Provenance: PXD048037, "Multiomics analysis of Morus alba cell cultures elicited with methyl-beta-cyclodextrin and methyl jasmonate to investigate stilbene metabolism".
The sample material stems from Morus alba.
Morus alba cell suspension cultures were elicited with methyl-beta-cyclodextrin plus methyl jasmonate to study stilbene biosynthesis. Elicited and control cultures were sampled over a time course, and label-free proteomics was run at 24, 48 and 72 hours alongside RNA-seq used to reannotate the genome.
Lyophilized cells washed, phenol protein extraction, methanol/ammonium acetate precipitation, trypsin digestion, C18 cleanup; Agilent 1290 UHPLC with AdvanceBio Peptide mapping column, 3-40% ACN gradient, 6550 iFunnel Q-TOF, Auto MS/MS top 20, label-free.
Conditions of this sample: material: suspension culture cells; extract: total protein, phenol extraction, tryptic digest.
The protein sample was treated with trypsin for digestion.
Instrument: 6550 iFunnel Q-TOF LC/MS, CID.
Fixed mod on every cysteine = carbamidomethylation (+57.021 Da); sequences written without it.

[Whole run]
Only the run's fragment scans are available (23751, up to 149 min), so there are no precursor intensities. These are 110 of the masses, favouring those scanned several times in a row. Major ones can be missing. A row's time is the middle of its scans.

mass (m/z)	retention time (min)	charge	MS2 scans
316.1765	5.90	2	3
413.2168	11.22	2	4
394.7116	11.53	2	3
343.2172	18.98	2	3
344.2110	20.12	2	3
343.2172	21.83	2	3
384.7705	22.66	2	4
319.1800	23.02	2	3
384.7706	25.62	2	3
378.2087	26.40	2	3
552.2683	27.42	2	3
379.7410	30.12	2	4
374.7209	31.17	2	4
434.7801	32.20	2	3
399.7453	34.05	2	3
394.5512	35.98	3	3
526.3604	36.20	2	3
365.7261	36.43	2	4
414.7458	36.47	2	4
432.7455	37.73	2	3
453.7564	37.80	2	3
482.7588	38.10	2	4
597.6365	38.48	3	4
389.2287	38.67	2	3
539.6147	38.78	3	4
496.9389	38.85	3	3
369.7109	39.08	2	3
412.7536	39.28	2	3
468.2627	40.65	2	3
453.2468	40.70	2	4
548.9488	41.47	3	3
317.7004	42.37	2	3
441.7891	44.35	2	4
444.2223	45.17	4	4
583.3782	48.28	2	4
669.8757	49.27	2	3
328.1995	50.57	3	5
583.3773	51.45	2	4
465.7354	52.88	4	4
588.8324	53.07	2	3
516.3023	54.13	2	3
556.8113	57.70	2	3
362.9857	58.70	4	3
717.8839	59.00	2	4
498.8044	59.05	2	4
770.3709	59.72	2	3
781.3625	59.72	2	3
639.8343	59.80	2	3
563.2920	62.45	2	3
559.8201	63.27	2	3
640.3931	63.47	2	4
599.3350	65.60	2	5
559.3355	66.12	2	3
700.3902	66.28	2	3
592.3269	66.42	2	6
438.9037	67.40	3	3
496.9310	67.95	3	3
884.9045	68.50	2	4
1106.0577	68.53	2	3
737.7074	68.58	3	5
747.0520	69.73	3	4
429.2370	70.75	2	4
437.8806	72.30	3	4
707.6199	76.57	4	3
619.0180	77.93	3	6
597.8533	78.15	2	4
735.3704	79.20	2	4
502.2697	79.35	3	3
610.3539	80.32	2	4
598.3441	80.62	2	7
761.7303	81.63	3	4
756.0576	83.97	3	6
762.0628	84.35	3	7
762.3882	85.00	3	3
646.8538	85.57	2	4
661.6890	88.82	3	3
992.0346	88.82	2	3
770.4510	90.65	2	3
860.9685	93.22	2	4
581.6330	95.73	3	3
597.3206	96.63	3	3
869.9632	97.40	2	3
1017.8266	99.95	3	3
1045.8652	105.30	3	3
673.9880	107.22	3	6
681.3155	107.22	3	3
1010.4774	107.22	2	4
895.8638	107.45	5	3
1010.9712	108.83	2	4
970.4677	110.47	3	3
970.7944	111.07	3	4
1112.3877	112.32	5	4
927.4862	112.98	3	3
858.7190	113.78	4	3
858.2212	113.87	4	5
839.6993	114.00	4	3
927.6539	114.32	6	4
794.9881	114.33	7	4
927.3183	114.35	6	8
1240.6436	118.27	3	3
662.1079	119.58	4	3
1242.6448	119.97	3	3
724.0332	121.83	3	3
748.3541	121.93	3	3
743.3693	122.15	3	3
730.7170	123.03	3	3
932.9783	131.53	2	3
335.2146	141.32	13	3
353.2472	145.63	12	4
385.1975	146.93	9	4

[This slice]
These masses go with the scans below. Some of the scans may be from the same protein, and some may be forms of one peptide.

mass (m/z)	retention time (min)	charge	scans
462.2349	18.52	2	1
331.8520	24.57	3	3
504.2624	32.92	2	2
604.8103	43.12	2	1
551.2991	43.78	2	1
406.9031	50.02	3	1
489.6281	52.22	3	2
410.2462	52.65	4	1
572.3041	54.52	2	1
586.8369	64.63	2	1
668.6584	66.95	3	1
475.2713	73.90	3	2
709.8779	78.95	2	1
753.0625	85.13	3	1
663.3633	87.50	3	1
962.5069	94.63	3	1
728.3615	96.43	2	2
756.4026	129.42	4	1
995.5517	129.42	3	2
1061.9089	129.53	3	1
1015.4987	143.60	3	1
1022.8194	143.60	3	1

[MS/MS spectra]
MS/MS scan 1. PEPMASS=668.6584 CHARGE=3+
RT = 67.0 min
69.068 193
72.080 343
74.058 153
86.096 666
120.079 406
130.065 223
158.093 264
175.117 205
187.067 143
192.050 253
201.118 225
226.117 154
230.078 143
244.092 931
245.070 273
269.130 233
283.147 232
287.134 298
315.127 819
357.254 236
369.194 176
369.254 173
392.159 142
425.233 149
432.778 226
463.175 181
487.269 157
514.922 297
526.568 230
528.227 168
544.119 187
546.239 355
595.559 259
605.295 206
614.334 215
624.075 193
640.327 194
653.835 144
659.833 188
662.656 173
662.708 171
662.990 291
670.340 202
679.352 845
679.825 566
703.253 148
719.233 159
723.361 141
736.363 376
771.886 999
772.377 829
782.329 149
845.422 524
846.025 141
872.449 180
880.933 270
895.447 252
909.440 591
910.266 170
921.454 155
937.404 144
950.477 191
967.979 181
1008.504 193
Putative peptide: ADGAFAISEDRWNEPLGR
Assignment confidence: 0.90
Close rivals: n/a
Protein: Endoplasmin homolog (L484_021880, W9SBY5, Morus notabilis)
Interpreted peaks: 86.096 imm. L/I, 120.079 imm. F, 158.093 y1-NH3, 175.117 y1, 187.067 b2, 244.092 b3, 287.134 a4, 315.127 b4, 662.656 p-H2O+++, 662.990 p-NH3+++, 679.825 y11++, 736.363 y12++, 771.886 y13++, 845.422 y14++, 880.933 y15++, 909.440 y16++

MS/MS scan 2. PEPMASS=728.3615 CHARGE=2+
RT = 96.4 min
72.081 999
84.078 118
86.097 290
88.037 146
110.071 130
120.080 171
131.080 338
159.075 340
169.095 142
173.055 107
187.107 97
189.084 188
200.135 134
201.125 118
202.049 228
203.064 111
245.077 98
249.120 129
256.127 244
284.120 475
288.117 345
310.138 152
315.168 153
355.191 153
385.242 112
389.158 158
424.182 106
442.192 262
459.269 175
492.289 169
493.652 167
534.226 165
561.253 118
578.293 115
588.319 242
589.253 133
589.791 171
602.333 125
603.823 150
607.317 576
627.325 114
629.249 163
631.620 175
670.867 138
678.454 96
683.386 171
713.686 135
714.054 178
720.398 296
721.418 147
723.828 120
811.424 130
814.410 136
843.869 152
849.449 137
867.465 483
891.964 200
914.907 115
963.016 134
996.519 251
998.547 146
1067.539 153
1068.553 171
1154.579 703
Putative peptide: DSVSAEFLDGFLR
Assignment confidence: 0.99
Close rivals: n/a
Protein: SHSP domain-containing protein (L484_020098, W9RLQ2, Morus notabilis)
Interpreted peaks: 72.081 imm. V, 86.097 imm. L/I, 88.037 a1, 120.080 imm. F, 131.080 internal-SA-CO, 159.075 internal-SA, 169.095 internal-SV-H2O, 173.055 internal-DG, 187.107 internal-SV, 203.064 b2, 284.120 b3-H2O, 288.117 internal-SAE, 389.158 b4, 442.192 b5-H2O, 492.289 y4, 589.253 b6, 607.317 y5, 627.325 y11++, 720.398 y6, 849.449 y7-H2O, 867.465 y7, 996.519 y8, 1067.539 y9, 1154.579 y10

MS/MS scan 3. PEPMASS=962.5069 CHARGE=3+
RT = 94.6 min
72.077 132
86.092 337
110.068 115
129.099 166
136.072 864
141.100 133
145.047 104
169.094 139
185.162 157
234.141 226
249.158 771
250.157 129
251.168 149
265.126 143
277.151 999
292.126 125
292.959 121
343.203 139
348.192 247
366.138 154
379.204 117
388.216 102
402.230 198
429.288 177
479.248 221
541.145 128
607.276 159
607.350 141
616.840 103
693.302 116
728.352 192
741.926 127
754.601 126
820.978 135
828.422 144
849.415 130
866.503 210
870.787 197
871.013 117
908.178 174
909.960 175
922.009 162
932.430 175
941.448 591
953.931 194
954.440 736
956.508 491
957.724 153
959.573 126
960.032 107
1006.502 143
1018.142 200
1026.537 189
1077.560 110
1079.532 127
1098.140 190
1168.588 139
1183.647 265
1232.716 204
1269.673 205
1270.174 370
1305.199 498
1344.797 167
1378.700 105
Putative peptide: YLAGDSFTLADLHHLPNTTLLLGTSSK
Assignment confidence: 0.90
Close rivals: n/a
Protein: glutathione transferase (L484_009076, W9QLQ7, Morus notabilis)
Interpreted peaks: 234.141 y2, 249.158 a2, 277.151 b2, 348.192 b3, 479.248 y5, 607.276 b6, 607.350 y12-H2O++, 866.503 y16++, 956.508 p-H2O+++, 1183.647 y22++, 1269.673 y24++, 1270.174 y24++ isotope, 1305.199 y25++, 1344.797 y13

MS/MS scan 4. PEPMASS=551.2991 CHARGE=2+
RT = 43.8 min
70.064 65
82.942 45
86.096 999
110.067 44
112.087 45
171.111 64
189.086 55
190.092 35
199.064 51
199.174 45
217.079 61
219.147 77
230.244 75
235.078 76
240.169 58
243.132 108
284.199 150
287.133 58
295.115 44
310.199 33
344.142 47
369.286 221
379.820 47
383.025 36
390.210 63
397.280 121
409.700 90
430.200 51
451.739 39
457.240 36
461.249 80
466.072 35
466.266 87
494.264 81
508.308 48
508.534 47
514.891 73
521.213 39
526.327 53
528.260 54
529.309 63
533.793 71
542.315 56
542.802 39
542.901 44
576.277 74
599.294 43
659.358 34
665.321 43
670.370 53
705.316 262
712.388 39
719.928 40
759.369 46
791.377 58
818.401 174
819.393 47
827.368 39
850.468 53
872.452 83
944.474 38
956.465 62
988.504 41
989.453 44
Putative peptide: LGIIEDATNR
Assignment confidence: 0.99
Close rivals: n/a
Protein: Endoplasmin homolog (L484_021880, W9SBY5, Morus notabilis)
Interpreted peaks: 86.096 imm. L/I, 112.087 imm. R-NH3, 171.111 b2, 243.132 internal-IE, 284.199 b3, 287.133 internal-ATN, 369.286 a4, 390.210 y3, 397.280 b4, 409.700 y7++, 457.240 y8-H2O++, 461.249 y4, 508.308 b5-H2O, 526.327 b5, 576.277 y5, 705.316 y6, 712.388 b7, 818.401 y7, 988.504 y9

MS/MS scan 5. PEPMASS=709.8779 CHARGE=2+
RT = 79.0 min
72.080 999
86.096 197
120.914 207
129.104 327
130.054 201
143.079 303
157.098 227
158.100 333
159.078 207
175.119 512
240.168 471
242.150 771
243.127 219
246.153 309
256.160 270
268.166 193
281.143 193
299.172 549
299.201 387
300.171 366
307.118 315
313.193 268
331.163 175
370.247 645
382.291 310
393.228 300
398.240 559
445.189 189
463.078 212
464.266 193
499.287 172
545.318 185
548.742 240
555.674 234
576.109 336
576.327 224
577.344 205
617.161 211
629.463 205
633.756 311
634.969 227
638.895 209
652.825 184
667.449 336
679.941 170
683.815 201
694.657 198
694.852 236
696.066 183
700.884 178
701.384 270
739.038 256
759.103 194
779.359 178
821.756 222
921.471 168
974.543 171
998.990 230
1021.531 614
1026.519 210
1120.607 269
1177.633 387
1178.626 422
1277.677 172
Putative peptide: AAVGVTDEVLAFAR
Assignment confidence: 0.90
Close rivals: n/a
Protein: BSD domain-containing protein (L484_013005, W9S629, Morus notabilis)
Interpreted peaks: 72.080 imm. V, 86.096 imm. L/I, 143.079 b2, 175.119 y1, 242.150 b3, 246.153 y2, 299.172 b4, 370.247 a5, 393.228 y3, 398.240 b5, 464.266 y4, 499.287 b6, 577.344 y5, 700.884 p-H2O++, 701.384 p-NH3++, 1021.531 y9, 1120.607 y10, 1177.633 y11, 1178.626 y11 isotope

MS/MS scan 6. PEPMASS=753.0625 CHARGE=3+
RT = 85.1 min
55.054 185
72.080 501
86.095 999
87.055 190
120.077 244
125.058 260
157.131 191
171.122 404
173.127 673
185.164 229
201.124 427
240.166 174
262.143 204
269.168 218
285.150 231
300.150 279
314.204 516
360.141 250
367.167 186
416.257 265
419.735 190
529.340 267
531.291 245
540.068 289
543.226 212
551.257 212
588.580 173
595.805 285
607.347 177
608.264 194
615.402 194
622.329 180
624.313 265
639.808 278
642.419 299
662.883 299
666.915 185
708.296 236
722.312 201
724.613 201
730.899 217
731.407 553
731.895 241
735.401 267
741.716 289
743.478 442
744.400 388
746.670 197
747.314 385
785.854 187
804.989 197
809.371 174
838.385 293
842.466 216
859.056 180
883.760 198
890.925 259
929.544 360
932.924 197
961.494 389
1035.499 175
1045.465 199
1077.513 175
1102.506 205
Putative peptide: LMHEAGYEIGNLDATLILQR
Assignment confidence: 0.80
Close rivals: n/a
Protein: 2-C-methyl-D-erythritol 2,4-cyclodiphosphate synthase (A0A0M3SH19, Morus alba), if the peptide is right
Interpreted peaks: 86.095 imm. L/I, 87.055 imm. N, 416.257 y3, 529.340 y4, 551.257 b10++, 607.347 y11++, 642.419 y5, 743.478 y6, 929.544 y8

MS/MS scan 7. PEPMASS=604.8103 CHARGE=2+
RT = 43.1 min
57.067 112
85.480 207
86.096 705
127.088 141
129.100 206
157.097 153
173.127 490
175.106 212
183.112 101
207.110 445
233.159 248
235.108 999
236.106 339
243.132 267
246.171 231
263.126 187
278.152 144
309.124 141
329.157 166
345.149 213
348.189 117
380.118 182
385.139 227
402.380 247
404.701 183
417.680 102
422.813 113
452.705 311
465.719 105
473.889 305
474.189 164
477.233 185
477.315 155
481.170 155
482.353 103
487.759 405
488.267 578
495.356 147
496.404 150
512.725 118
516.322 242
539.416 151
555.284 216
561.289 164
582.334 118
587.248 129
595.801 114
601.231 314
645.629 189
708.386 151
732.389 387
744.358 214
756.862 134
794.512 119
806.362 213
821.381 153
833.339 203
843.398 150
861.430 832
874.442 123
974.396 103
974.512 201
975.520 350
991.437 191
Putative peptide: SFIEESQAGIK
Assignment confidence: 0.99
Close rivals: n/a
Protein: RNA-binding protein Nova-1 (L484_007994, W9QT90, Morus notabilis)
Interpreted peaks: 86.096 imm. L/I, 129.100 y1-H2O, 207.110 a2, 235.108 b2, 348.189 b3, 477.233 b4, 487.759 y9++, 516.322 y5, 561.289 y10++, 595.801 p-H2O++, 732.389 y7, 821.381 b7, 861.430 y8, 974.512 y9

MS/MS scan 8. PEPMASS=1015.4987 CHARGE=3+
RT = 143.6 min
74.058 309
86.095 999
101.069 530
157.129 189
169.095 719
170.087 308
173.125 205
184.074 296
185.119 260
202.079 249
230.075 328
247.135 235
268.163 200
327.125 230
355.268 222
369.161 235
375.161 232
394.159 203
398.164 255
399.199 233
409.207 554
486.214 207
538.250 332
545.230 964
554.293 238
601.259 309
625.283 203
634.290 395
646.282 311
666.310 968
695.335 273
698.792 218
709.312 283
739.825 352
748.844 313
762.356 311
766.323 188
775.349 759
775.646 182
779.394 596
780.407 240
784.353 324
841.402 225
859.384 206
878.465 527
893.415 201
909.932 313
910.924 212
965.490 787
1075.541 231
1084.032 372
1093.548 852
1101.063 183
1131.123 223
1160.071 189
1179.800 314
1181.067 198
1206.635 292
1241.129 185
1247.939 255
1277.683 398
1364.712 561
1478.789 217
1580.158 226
Putative peptide: NDPAFTYEETVQTAISALQSVLQEDFK
Assignment confidence: 0.99
Close rivals: n/a
Protein: Proteasome subunit alpha type-6 (L484_008166, W9SHH6, Morus notabilis)
Interpreted peaks: 86.095 imm. L/I, 202.079 a2, 230.075 b2, 327.125 b3, 394.159 internal-TYE, 398.164 b4, 409.207 y3, 538.250 y4, 545.230 b5, 646.282 b6, 666.310 y5, 762.356 y6-NH3, 779.394 y6, 878.465 y7, 965.490 y8, 1075.541 y9-H2O, 1093.548 y9, 1206.635 y10, 1277.683 y11, 1364.712 y12

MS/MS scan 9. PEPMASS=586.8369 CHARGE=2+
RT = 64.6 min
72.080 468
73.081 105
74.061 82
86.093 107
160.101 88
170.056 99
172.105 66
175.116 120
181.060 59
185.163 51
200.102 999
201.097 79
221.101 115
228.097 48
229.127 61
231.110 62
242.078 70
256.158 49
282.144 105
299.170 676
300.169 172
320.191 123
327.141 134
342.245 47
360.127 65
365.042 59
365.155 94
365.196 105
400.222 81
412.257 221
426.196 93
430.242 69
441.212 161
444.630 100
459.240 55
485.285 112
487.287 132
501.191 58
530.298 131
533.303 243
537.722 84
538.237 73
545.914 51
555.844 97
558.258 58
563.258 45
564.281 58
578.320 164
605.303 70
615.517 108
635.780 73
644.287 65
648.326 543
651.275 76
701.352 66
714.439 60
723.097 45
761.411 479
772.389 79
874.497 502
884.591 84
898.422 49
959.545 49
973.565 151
Putative peptide: (+43.01)-GVVIIDGTTVR
Assignment confidence: 0.85
Close rivals: n/a
Protein: EF-hand domain-containing protein (L484_002674, W9RFZ5, Morus notabilis)
Interpreted peaks: 72.080 imm. V, 172.105 a2, 175.116 y1, 200.102 b2, 299.170 b3, 412.257 b4, 487.287 y9++, 533.303 y5, 578.320 p-NH3++, 648.326 y6, 761.411 y7, 874.497 y8, 973.565 y9

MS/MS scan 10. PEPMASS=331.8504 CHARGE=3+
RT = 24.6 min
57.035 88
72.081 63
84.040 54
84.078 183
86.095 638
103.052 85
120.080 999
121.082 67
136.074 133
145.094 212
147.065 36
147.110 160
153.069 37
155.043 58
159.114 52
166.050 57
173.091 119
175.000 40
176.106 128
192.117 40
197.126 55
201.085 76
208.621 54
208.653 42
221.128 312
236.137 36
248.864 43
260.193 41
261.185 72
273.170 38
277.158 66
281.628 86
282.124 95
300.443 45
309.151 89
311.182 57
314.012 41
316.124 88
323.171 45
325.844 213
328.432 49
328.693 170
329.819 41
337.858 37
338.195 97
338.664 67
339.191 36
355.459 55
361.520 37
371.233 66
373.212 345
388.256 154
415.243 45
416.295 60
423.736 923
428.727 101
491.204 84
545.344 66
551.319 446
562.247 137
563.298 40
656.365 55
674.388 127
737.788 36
Putative peptide: FTAEELRK
Assignment confidence: 0.99
Close rivals: n/a
Protein: Elongation factor 2 (L484_016271, W9R0F3, Morus notabilis)
Interpreted peaks: 86.095 imm. L/I, 120.080 imm. F, 121.082 imm. F isotope, 147.110 y1, 173.091 internal-TA, 201.085 internal-AE, 208.653 y3++, 221.128 a2, 273.170 y4++, 325.844 p-H2O+++, 328.693 y5-H2O++, 373.212 y6++, 416.295 y3, 423.736 y7++, 545.344 y4, 656.365 y5-H2O, 674.388 y5

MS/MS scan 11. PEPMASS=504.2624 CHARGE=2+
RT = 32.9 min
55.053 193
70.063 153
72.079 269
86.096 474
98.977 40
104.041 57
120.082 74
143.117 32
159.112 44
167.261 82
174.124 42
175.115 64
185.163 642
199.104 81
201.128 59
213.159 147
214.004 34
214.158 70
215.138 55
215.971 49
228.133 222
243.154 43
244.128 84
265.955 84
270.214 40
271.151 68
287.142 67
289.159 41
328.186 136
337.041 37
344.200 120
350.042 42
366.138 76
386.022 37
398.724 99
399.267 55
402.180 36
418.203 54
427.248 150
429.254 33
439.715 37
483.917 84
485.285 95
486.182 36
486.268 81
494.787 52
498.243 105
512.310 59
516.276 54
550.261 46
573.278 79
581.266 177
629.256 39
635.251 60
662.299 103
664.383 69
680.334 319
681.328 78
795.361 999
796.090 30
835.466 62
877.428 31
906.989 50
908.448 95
Putative peptide: VLDVYENR
Assignment confidence: 0.99
Close rivals: n/a
Protein: glutathione transferase (L484_009076, W9QLQ7, Morus notabilis)
Interpreted peaks: 72.079 imm. V, 86.096 imm. L/I, 185.163 a2, 213.159 b2, 271.151 y2-H2O, 289.159 y2, 328.186 b3, 418.203 y3, 581.266 y4, 680.334 y5, 795.361 y6, 908.448 y7

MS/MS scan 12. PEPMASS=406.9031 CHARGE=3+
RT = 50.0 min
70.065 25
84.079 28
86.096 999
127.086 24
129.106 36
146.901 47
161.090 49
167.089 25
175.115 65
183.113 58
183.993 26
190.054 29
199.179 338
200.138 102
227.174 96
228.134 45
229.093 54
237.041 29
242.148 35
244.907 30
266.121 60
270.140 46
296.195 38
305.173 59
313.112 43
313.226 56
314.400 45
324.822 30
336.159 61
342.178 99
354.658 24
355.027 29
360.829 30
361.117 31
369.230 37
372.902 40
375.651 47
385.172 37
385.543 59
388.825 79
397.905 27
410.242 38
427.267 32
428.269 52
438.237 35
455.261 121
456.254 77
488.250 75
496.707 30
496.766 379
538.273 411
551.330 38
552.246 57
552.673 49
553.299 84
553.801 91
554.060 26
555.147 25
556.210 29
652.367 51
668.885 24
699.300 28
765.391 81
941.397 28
Putative peptide: IIGGINIPHER
Assignment confidence: 0.30
Close rivals: n/a
Protein: 2-C-methyl-D-erythritol 2,4-cyclodiphosphate synthase (A0A0M3SH19, Morus alba), if the peptide is right
Interpreted peaks: 70.065 imm. P, 86.096 imm. L/I, 175.115 y1, 199.179 a2, 200.138 internal-IN-CO, 227.174 b2, 228.134 internal-IN, 488.250 y9-NH3++, 496.766 y9++, 538.273 y4, 551.330 b6-NH3, 553.299 y10++, 553.801 y10++ isotope, 765.391 y6

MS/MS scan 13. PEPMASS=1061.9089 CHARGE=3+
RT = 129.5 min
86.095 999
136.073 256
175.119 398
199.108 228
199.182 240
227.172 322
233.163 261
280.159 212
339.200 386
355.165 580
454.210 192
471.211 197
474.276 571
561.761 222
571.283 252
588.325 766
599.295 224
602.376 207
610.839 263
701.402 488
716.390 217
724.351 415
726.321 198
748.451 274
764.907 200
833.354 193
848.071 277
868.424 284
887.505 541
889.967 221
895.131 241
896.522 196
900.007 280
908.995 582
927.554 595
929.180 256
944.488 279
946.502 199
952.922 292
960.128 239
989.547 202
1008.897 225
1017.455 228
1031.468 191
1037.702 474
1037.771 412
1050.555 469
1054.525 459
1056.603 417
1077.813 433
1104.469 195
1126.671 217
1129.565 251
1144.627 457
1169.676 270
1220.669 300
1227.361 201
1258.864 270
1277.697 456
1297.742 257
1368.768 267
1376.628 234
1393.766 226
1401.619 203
Putative peptide: LLEPVYLVEIQAPEQALGGIYSVLNQK(+43.01)R
Assignment confidence: 0.90
Close rivals: n/a
Protein: Elongation factor 2 (L484_016271, W9R0F3, Morus notabilis)
Interpreted peaks: 86.095 imm. L/I, 136.073 imm. Y, 175.119 y1, 199.182 a2, 227.172 b2, 474.276 y3, 588.325 y4, 610.839 y10++, 701.402 y5, 887.505 y7, 927.554 b8, 1050.555 y8, 1056.603 b9, 1169.676 b10, 1220.669 y10, 1277.697 y11, 1297.742 b11, 1368.768 b12

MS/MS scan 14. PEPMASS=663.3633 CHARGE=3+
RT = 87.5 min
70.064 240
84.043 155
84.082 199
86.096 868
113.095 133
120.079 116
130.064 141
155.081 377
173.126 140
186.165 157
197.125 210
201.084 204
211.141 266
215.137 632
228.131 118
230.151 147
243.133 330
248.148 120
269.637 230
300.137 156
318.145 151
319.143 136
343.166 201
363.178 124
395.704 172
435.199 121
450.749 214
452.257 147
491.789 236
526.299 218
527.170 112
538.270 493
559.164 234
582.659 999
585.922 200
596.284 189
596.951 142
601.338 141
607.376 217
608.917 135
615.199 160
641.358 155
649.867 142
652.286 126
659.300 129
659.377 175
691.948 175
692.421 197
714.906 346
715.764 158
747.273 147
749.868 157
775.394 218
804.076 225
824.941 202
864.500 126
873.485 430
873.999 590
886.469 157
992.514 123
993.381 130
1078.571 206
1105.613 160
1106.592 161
Putative peptide: LEPGYPLIIGGINIPHER
Assignment confidence: 0.85
Close rivals: n/a
Protein: 2-C-methyl-D-erythritol 2,4-cyclodiphosphate synthase (A0A0M3SH19, Morus alba)
Interpreted peaks: 70.064 imm. P, 84.043 imm. E-H2O, 86.096 imm. L/I, 215.137 a2, 228.131 internal-IGG, 243.133 b2, 269.637 y4++, 318.145 internal-PGY, 538.270 y4, 582.659 y16+++, 601.338 y11-NH3++, 641.358 internal-PGYPLI, 714.906 y13++, 824.941 y15++, 873.485 y16++, 992.514 y9, 1105.613 y10

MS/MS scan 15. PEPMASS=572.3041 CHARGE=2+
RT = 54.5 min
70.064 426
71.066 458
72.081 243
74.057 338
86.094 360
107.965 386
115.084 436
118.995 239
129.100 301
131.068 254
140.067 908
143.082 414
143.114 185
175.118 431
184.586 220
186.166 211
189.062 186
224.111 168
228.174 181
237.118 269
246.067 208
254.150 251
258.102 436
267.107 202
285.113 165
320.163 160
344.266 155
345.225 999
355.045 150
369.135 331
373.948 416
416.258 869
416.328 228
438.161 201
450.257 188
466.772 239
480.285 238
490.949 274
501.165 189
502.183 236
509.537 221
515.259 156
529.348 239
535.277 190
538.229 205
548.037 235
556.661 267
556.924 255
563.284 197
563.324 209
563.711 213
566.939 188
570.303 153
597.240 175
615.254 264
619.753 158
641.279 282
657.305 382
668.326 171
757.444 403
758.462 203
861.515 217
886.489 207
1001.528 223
Putative peptide: no peptide assigned

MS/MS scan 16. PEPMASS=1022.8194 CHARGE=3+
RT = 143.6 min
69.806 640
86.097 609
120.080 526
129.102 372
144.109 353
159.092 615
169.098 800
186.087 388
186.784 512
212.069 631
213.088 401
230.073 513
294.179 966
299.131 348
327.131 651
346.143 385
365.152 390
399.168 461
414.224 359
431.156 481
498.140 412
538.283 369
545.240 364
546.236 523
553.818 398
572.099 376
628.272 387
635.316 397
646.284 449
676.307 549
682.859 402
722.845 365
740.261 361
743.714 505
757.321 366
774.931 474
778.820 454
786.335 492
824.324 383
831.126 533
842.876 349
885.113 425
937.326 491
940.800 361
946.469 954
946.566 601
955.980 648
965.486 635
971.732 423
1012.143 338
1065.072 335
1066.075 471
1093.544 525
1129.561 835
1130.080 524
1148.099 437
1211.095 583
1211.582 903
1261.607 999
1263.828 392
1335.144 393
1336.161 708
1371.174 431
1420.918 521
Putative peptide: NDPAFTYEETVQTAISALQSVLQEDFK + a sodium ion in place of a proton (+21.982 Da) (site open)
Assignment confidence: 0.40
Close rivals: n/a
Protein: Proteasome subunit alpha type-6 (L484_008166, W9SHH6, Morus notabilis), if the peptide is right
Interpreted peaks: 86.097 imm. L/I, 120.080 imm. F, 129.102 y1-H2O, 212.069 b2-H2O, 230.073 b2, 294.179 y2, 299.131 a3, 327.131 b3, 538.283 y9-H2O++, 545.240 b5, 628.272 b6-H2O, 646.284 b6, 682.859 y12++, 774.931 y14++, 946.469 y25+++, 965.486 y8, 1093.544 y9, 1129.561 y20++, 1211.095 y21++, 1261.607 y22++, 1335.144 y23++

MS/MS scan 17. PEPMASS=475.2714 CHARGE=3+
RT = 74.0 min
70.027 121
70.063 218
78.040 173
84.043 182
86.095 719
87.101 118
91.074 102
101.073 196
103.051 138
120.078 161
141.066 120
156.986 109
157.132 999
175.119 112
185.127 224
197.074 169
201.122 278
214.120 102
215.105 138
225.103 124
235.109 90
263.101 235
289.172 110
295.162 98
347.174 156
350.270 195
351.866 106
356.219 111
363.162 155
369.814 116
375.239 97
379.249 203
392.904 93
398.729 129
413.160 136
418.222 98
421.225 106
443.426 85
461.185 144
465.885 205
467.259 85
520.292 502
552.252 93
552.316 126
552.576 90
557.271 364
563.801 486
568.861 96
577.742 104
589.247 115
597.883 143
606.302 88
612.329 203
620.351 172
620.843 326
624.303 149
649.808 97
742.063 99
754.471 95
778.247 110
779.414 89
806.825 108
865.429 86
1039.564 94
Putative peptide: AILSPEQFHILR
Assignment confidence: 0.30
Close rivals: n/a
Protein: Peptide-methionine (R)-S-oxide reductase (L484_010429, W9QR64, Morus notabilis), if the peptide is right
Interpreted peaks: 70.063 imm. P, 84.043 imm. E-H2O, 86.095 imm. L/I, 120.078 imm. F, 157.132 a2, 175.119 y1, 185.127 b2, 398.729 y6-NH3++, 520.292 y8++, 563.801 y9++, 620.351 y10++, 1039.564 y8

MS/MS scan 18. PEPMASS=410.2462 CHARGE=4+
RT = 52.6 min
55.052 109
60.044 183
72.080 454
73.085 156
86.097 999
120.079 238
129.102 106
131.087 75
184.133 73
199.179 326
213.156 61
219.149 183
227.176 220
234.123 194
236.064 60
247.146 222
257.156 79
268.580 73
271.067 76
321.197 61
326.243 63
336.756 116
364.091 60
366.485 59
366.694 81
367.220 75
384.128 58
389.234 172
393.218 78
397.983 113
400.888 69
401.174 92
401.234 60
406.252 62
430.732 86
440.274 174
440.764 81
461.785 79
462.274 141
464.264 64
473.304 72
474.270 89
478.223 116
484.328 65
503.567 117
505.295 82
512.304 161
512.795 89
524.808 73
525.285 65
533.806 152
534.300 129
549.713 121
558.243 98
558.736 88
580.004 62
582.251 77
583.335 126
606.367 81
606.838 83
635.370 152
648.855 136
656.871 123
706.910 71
Putative peptide: unassigned

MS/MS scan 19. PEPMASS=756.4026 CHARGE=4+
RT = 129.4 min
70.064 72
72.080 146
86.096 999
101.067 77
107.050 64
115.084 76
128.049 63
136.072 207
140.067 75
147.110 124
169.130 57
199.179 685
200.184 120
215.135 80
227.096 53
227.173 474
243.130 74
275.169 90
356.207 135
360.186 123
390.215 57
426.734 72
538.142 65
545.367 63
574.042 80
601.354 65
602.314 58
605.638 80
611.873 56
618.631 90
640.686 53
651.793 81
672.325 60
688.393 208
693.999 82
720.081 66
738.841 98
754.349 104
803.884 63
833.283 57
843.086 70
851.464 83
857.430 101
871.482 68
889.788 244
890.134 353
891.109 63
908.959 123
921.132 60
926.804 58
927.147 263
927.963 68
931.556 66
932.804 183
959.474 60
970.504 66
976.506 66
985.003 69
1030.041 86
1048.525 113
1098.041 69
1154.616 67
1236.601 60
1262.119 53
Putative peptide: LLEPVYLVEIQAPEQALGGIYSVLNQK and a potassium ion in place of a proton (+37.956 Da), position not fixed by the fragments
Assignment confidence: 0.40
Close rivals: n/a
Protein: Elongation factor 2 (L484_016271, W9R0F3, Morus notabilis), if the peptide is right
Interpreted peaks: 70.064 imm. P, 72.080 imm. V, 86.096 imm. L/I, 136.072 imm. Y, 147.110 y1, 199.179 a2, 200.184 a2 isotope, 227.173 b2, 275.169 y2, 360.186 internal-PVY, 601.354 y5, 688.393 y6, 851.464 y7, 1048.525 y19++, 1098.041 y20++, 1154.616 y21++

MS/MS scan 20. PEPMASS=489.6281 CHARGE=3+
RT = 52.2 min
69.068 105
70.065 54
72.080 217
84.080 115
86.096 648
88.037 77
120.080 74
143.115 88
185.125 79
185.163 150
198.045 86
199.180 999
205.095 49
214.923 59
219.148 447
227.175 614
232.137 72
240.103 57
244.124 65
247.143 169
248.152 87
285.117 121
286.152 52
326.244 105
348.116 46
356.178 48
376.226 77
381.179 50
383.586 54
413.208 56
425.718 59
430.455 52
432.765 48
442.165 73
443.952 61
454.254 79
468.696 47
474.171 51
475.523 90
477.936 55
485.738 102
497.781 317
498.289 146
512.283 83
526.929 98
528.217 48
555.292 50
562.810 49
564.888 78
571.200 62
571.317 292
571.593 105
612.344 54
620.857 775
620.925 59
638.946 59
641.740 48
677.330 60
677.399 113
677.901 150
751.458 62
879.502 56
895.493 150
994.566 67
Putative peptide: IIVFVGSPIKHEK
Assignment confidence: 0.99
Close rivals: n/a
Protein: 26S proteasome non-ATPase regulatory subunit 4 homolog (L484_026664, W9T0R3, Morus notabilis)
Interpreted peaks: 70.065 imm. P, 72.080 imm. V, 84.080 imm. K-NH3, 86.096 imm. L/I, 120.080 imm. F, 199.180 a2, 219.148 internal-VF-CO, 227.175 b2, 247.143 internal-VF, 326.244 b3, 376.226 y6++, 413.208 y3, 497.781 y9++, 562.810 y10-NH3++, 571.317 y10++, 612.344 y11-NH3++, 620.857 y11++, 677.399 y12++, 677.901 y12++ isotope, 751.458 y6, 895.493 y8, 994.566 y9

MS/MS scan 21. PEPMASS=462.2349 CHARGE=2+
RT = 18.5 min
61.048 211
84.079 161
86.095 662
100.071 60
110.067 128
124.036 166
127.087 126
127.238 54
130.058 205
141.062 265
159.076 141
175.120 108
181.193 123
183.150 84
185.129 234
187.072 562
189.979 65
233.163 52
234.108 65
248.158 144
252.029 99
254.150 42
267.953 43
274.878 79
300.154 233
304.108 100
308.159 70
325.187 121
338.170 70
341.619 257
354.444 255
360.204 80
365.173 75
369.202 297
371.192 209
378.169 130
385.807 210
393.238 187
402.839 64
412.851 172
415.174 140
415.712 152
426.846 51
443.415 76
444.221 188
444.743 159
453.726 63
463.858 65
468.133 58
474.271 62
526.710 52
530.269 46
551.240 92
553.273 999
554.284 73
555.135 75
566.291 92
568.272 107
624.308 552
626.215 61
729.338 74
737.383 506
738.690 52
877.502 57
Putative peptide: GELASQYR
Assignment confidence: 0.90
Close rivals: n/a
Protein: Formate dehydrogenase, mitochondrial (L484_008428, W9SX88, Morus notabilis)
Interpreted peaks: 86.095 imm. L/I, 159.076 a2, 175.120 y1, 185.129 internal-LA, 187.072 b2, 300.154 b3, 369.202 y6++, 371.192 b4, 453.726 p-NH3++, 553.273 y4, 568.272 b6-H2O, 624.308 y5, 737.383 y6

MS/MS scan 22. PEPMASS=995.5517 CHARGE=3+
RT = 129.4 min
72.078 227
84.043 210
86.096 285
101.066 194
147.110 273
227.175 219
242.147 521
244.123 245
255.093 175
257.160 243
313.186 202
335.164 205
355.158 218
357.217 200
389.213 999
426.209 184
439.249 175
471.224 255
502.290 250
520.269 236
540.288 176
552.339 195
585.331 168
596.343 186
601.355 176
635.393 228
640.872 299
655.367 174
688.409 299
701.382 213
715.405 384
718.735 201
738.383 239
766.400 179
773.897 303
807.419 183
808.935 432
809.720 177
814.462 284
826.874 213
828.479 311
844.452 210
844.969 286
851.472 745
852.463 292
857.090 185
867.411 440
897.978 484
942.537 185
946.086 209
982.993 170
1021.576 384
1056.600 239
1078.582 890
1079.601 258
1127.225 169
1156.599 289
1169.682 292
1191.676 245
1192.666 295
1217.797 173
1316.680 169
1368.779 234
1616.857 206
Compared with scan 13, this peptide measures about 199.07 Da lighter. Recurring here: that scan's b2, b9, b10 and b12. Moved by the same mass: that scan's y8 to 851.472 (y7 here), y10 to 1021.576 (y9 here).
Putative peptide: LLEPVYLVEIQAPEQALGGIYSVLNQK
Assignment confidence: 0.99
Close rivals: n/a
Protein: Elongation factor 2 (L484_016271, W9R0F3, Morus notabilis)
Interpreted peaks: 84.043 imm. E-H2O, 86.096 imm. L/I, 227.175 b2, 257.160 y2-H2O, 313.186 internal-IQA, 355.158 internal-PEQ, 389.213 y3, 502.290 y4, 552.339 b5, 596.343 y11++, 601.355 y5, 688.409 y6, 701.382 internal-PVYLVE, 715.405 b6, 808.935 y15++, 828.479 b7, 844.452 y16++, 851.472 y7, 1021.576 y9, 1056.600 b9, 1078.582 y10, 1169.682 b10, 1191.676 y11, 1368.779 b12, 1616.857 y15

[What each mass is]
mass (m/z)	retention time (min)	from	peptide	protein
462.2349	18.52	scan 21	GELASQYR	Formate dehydrogenase, mitochondrial (W9SX88)
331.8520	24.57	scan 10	FTAEELRK	Elongation factor 2 (W9R0F3)
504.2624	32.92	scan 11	VLDVYENR	glutathione transferase (W9QLQ7)
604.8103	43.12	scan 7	SFIEESQAGIK	RNA-binding protein Nova-1 (W9QT90)
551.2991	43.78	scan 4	LGIIEDATNR	Endoplasmin homolog (W9SBY5)
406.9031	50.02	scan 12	IIGGINIPHER (only a guess)	2-C-methyl-D-erythritol 2,4-cyclodiphosphate synthase (A0A0M3SH19), if the peptide is right
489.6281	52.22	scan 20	IIVFVGSPIKHEK	26S proteasome non-ATPase regulatory subunit 4 homolog (W9T0R3)
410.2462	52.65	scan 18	no label	-
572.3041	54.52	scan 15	no label	-
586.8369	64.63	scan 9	(+43.01)-GVVIIDGTTVR	EF-hand domain-containing protein (W9RFZ5)
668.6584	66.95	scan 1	ADGAFAISEDRWNEPLGR	Endoplasmin homolog (W9SBY5)
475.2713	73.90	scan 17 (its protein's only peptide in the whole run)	AILSPEQFHILR (only a guess)	Peptide-methionine (R)-S-oxide reductase (W9QR64), if the peptide is right (rests on one peptide)
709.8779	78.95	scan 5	AAVGVTDEVLAFAR	BSD domain-containing protein (W9S629)
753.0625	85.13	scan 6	LMHEAGYEIGNLDATLILQR (uncertain)	2-C-methyl-D-erythritol 2,4-cyclodiphosphate synthase (A0A0M3SH19), if the peptide is right
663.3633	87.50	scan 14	LEPGYPLIIGGINIPHER	2-C-methyl-D-erythritol 2,4-cyclodiphosphate synthase (A0A0M3SH19)
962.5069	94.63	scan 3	YLAGDSFTLADLHHLPNTTLLLGTSSK	glutathione transferase (W9QLQ7)
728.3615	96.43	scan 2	DSVSAEFLDGFLR	SHSP domain-containing protein (W9RLQ2)
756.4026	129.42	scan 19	LLEPVYLVEIQAPEQALGGIYSVLNQK with a potassium ion in place of a proton (+37.956 Da); the site is not settled (only a guess)	Elongation factor 2 (W9R0F3), if the peptide is right
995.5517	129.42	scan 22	LLEPVYLVEIQAPEQALGGIYSVLNQK	Elongation factor 2 (W9R0F3)
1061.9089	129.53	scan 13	LLEPVYLVEIQAPEQALGGIYSVLNQK(+43.01)R	Elongation factor 2 (W9R0F3)
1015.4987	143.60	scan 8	NDPAFTYEETVQTAISALQSVLQEDFK	Proteasome subunit alpha type-6 (W9SHH6)
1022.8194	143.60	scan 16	NDPAFTYEETVQTAISALQSVLQEDFK and a sodium ion in place of a proton (+21.982 Da), position not fixed by the fragments (only a guess)	Proteasome subunit alpha type-6 (W9SHH6), if the peptide is right

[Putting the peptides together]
- Scans 1 and 4: 2 peptides of Endoplasmin homolog (L484_021880, W9SBY5, Morus notabilis). These scans cover residues 228-245 and 523-532 of its 1004 residues.
- Scans 3 and 11: 2 peptides of glutathione transferase (L484_009076, W9QLQ7, Morus notabilis). These scans cover residues 188-195 and 201-227 of its 257 residues.
- Scans 10, 13 and 22: 3 peptides of Elongation factor 2 (L484_016271, W9R0F3, Morus notabilis). These scans cover residues 42-49 and 763-790 of its 881 residues. Scan 19 may belong here too.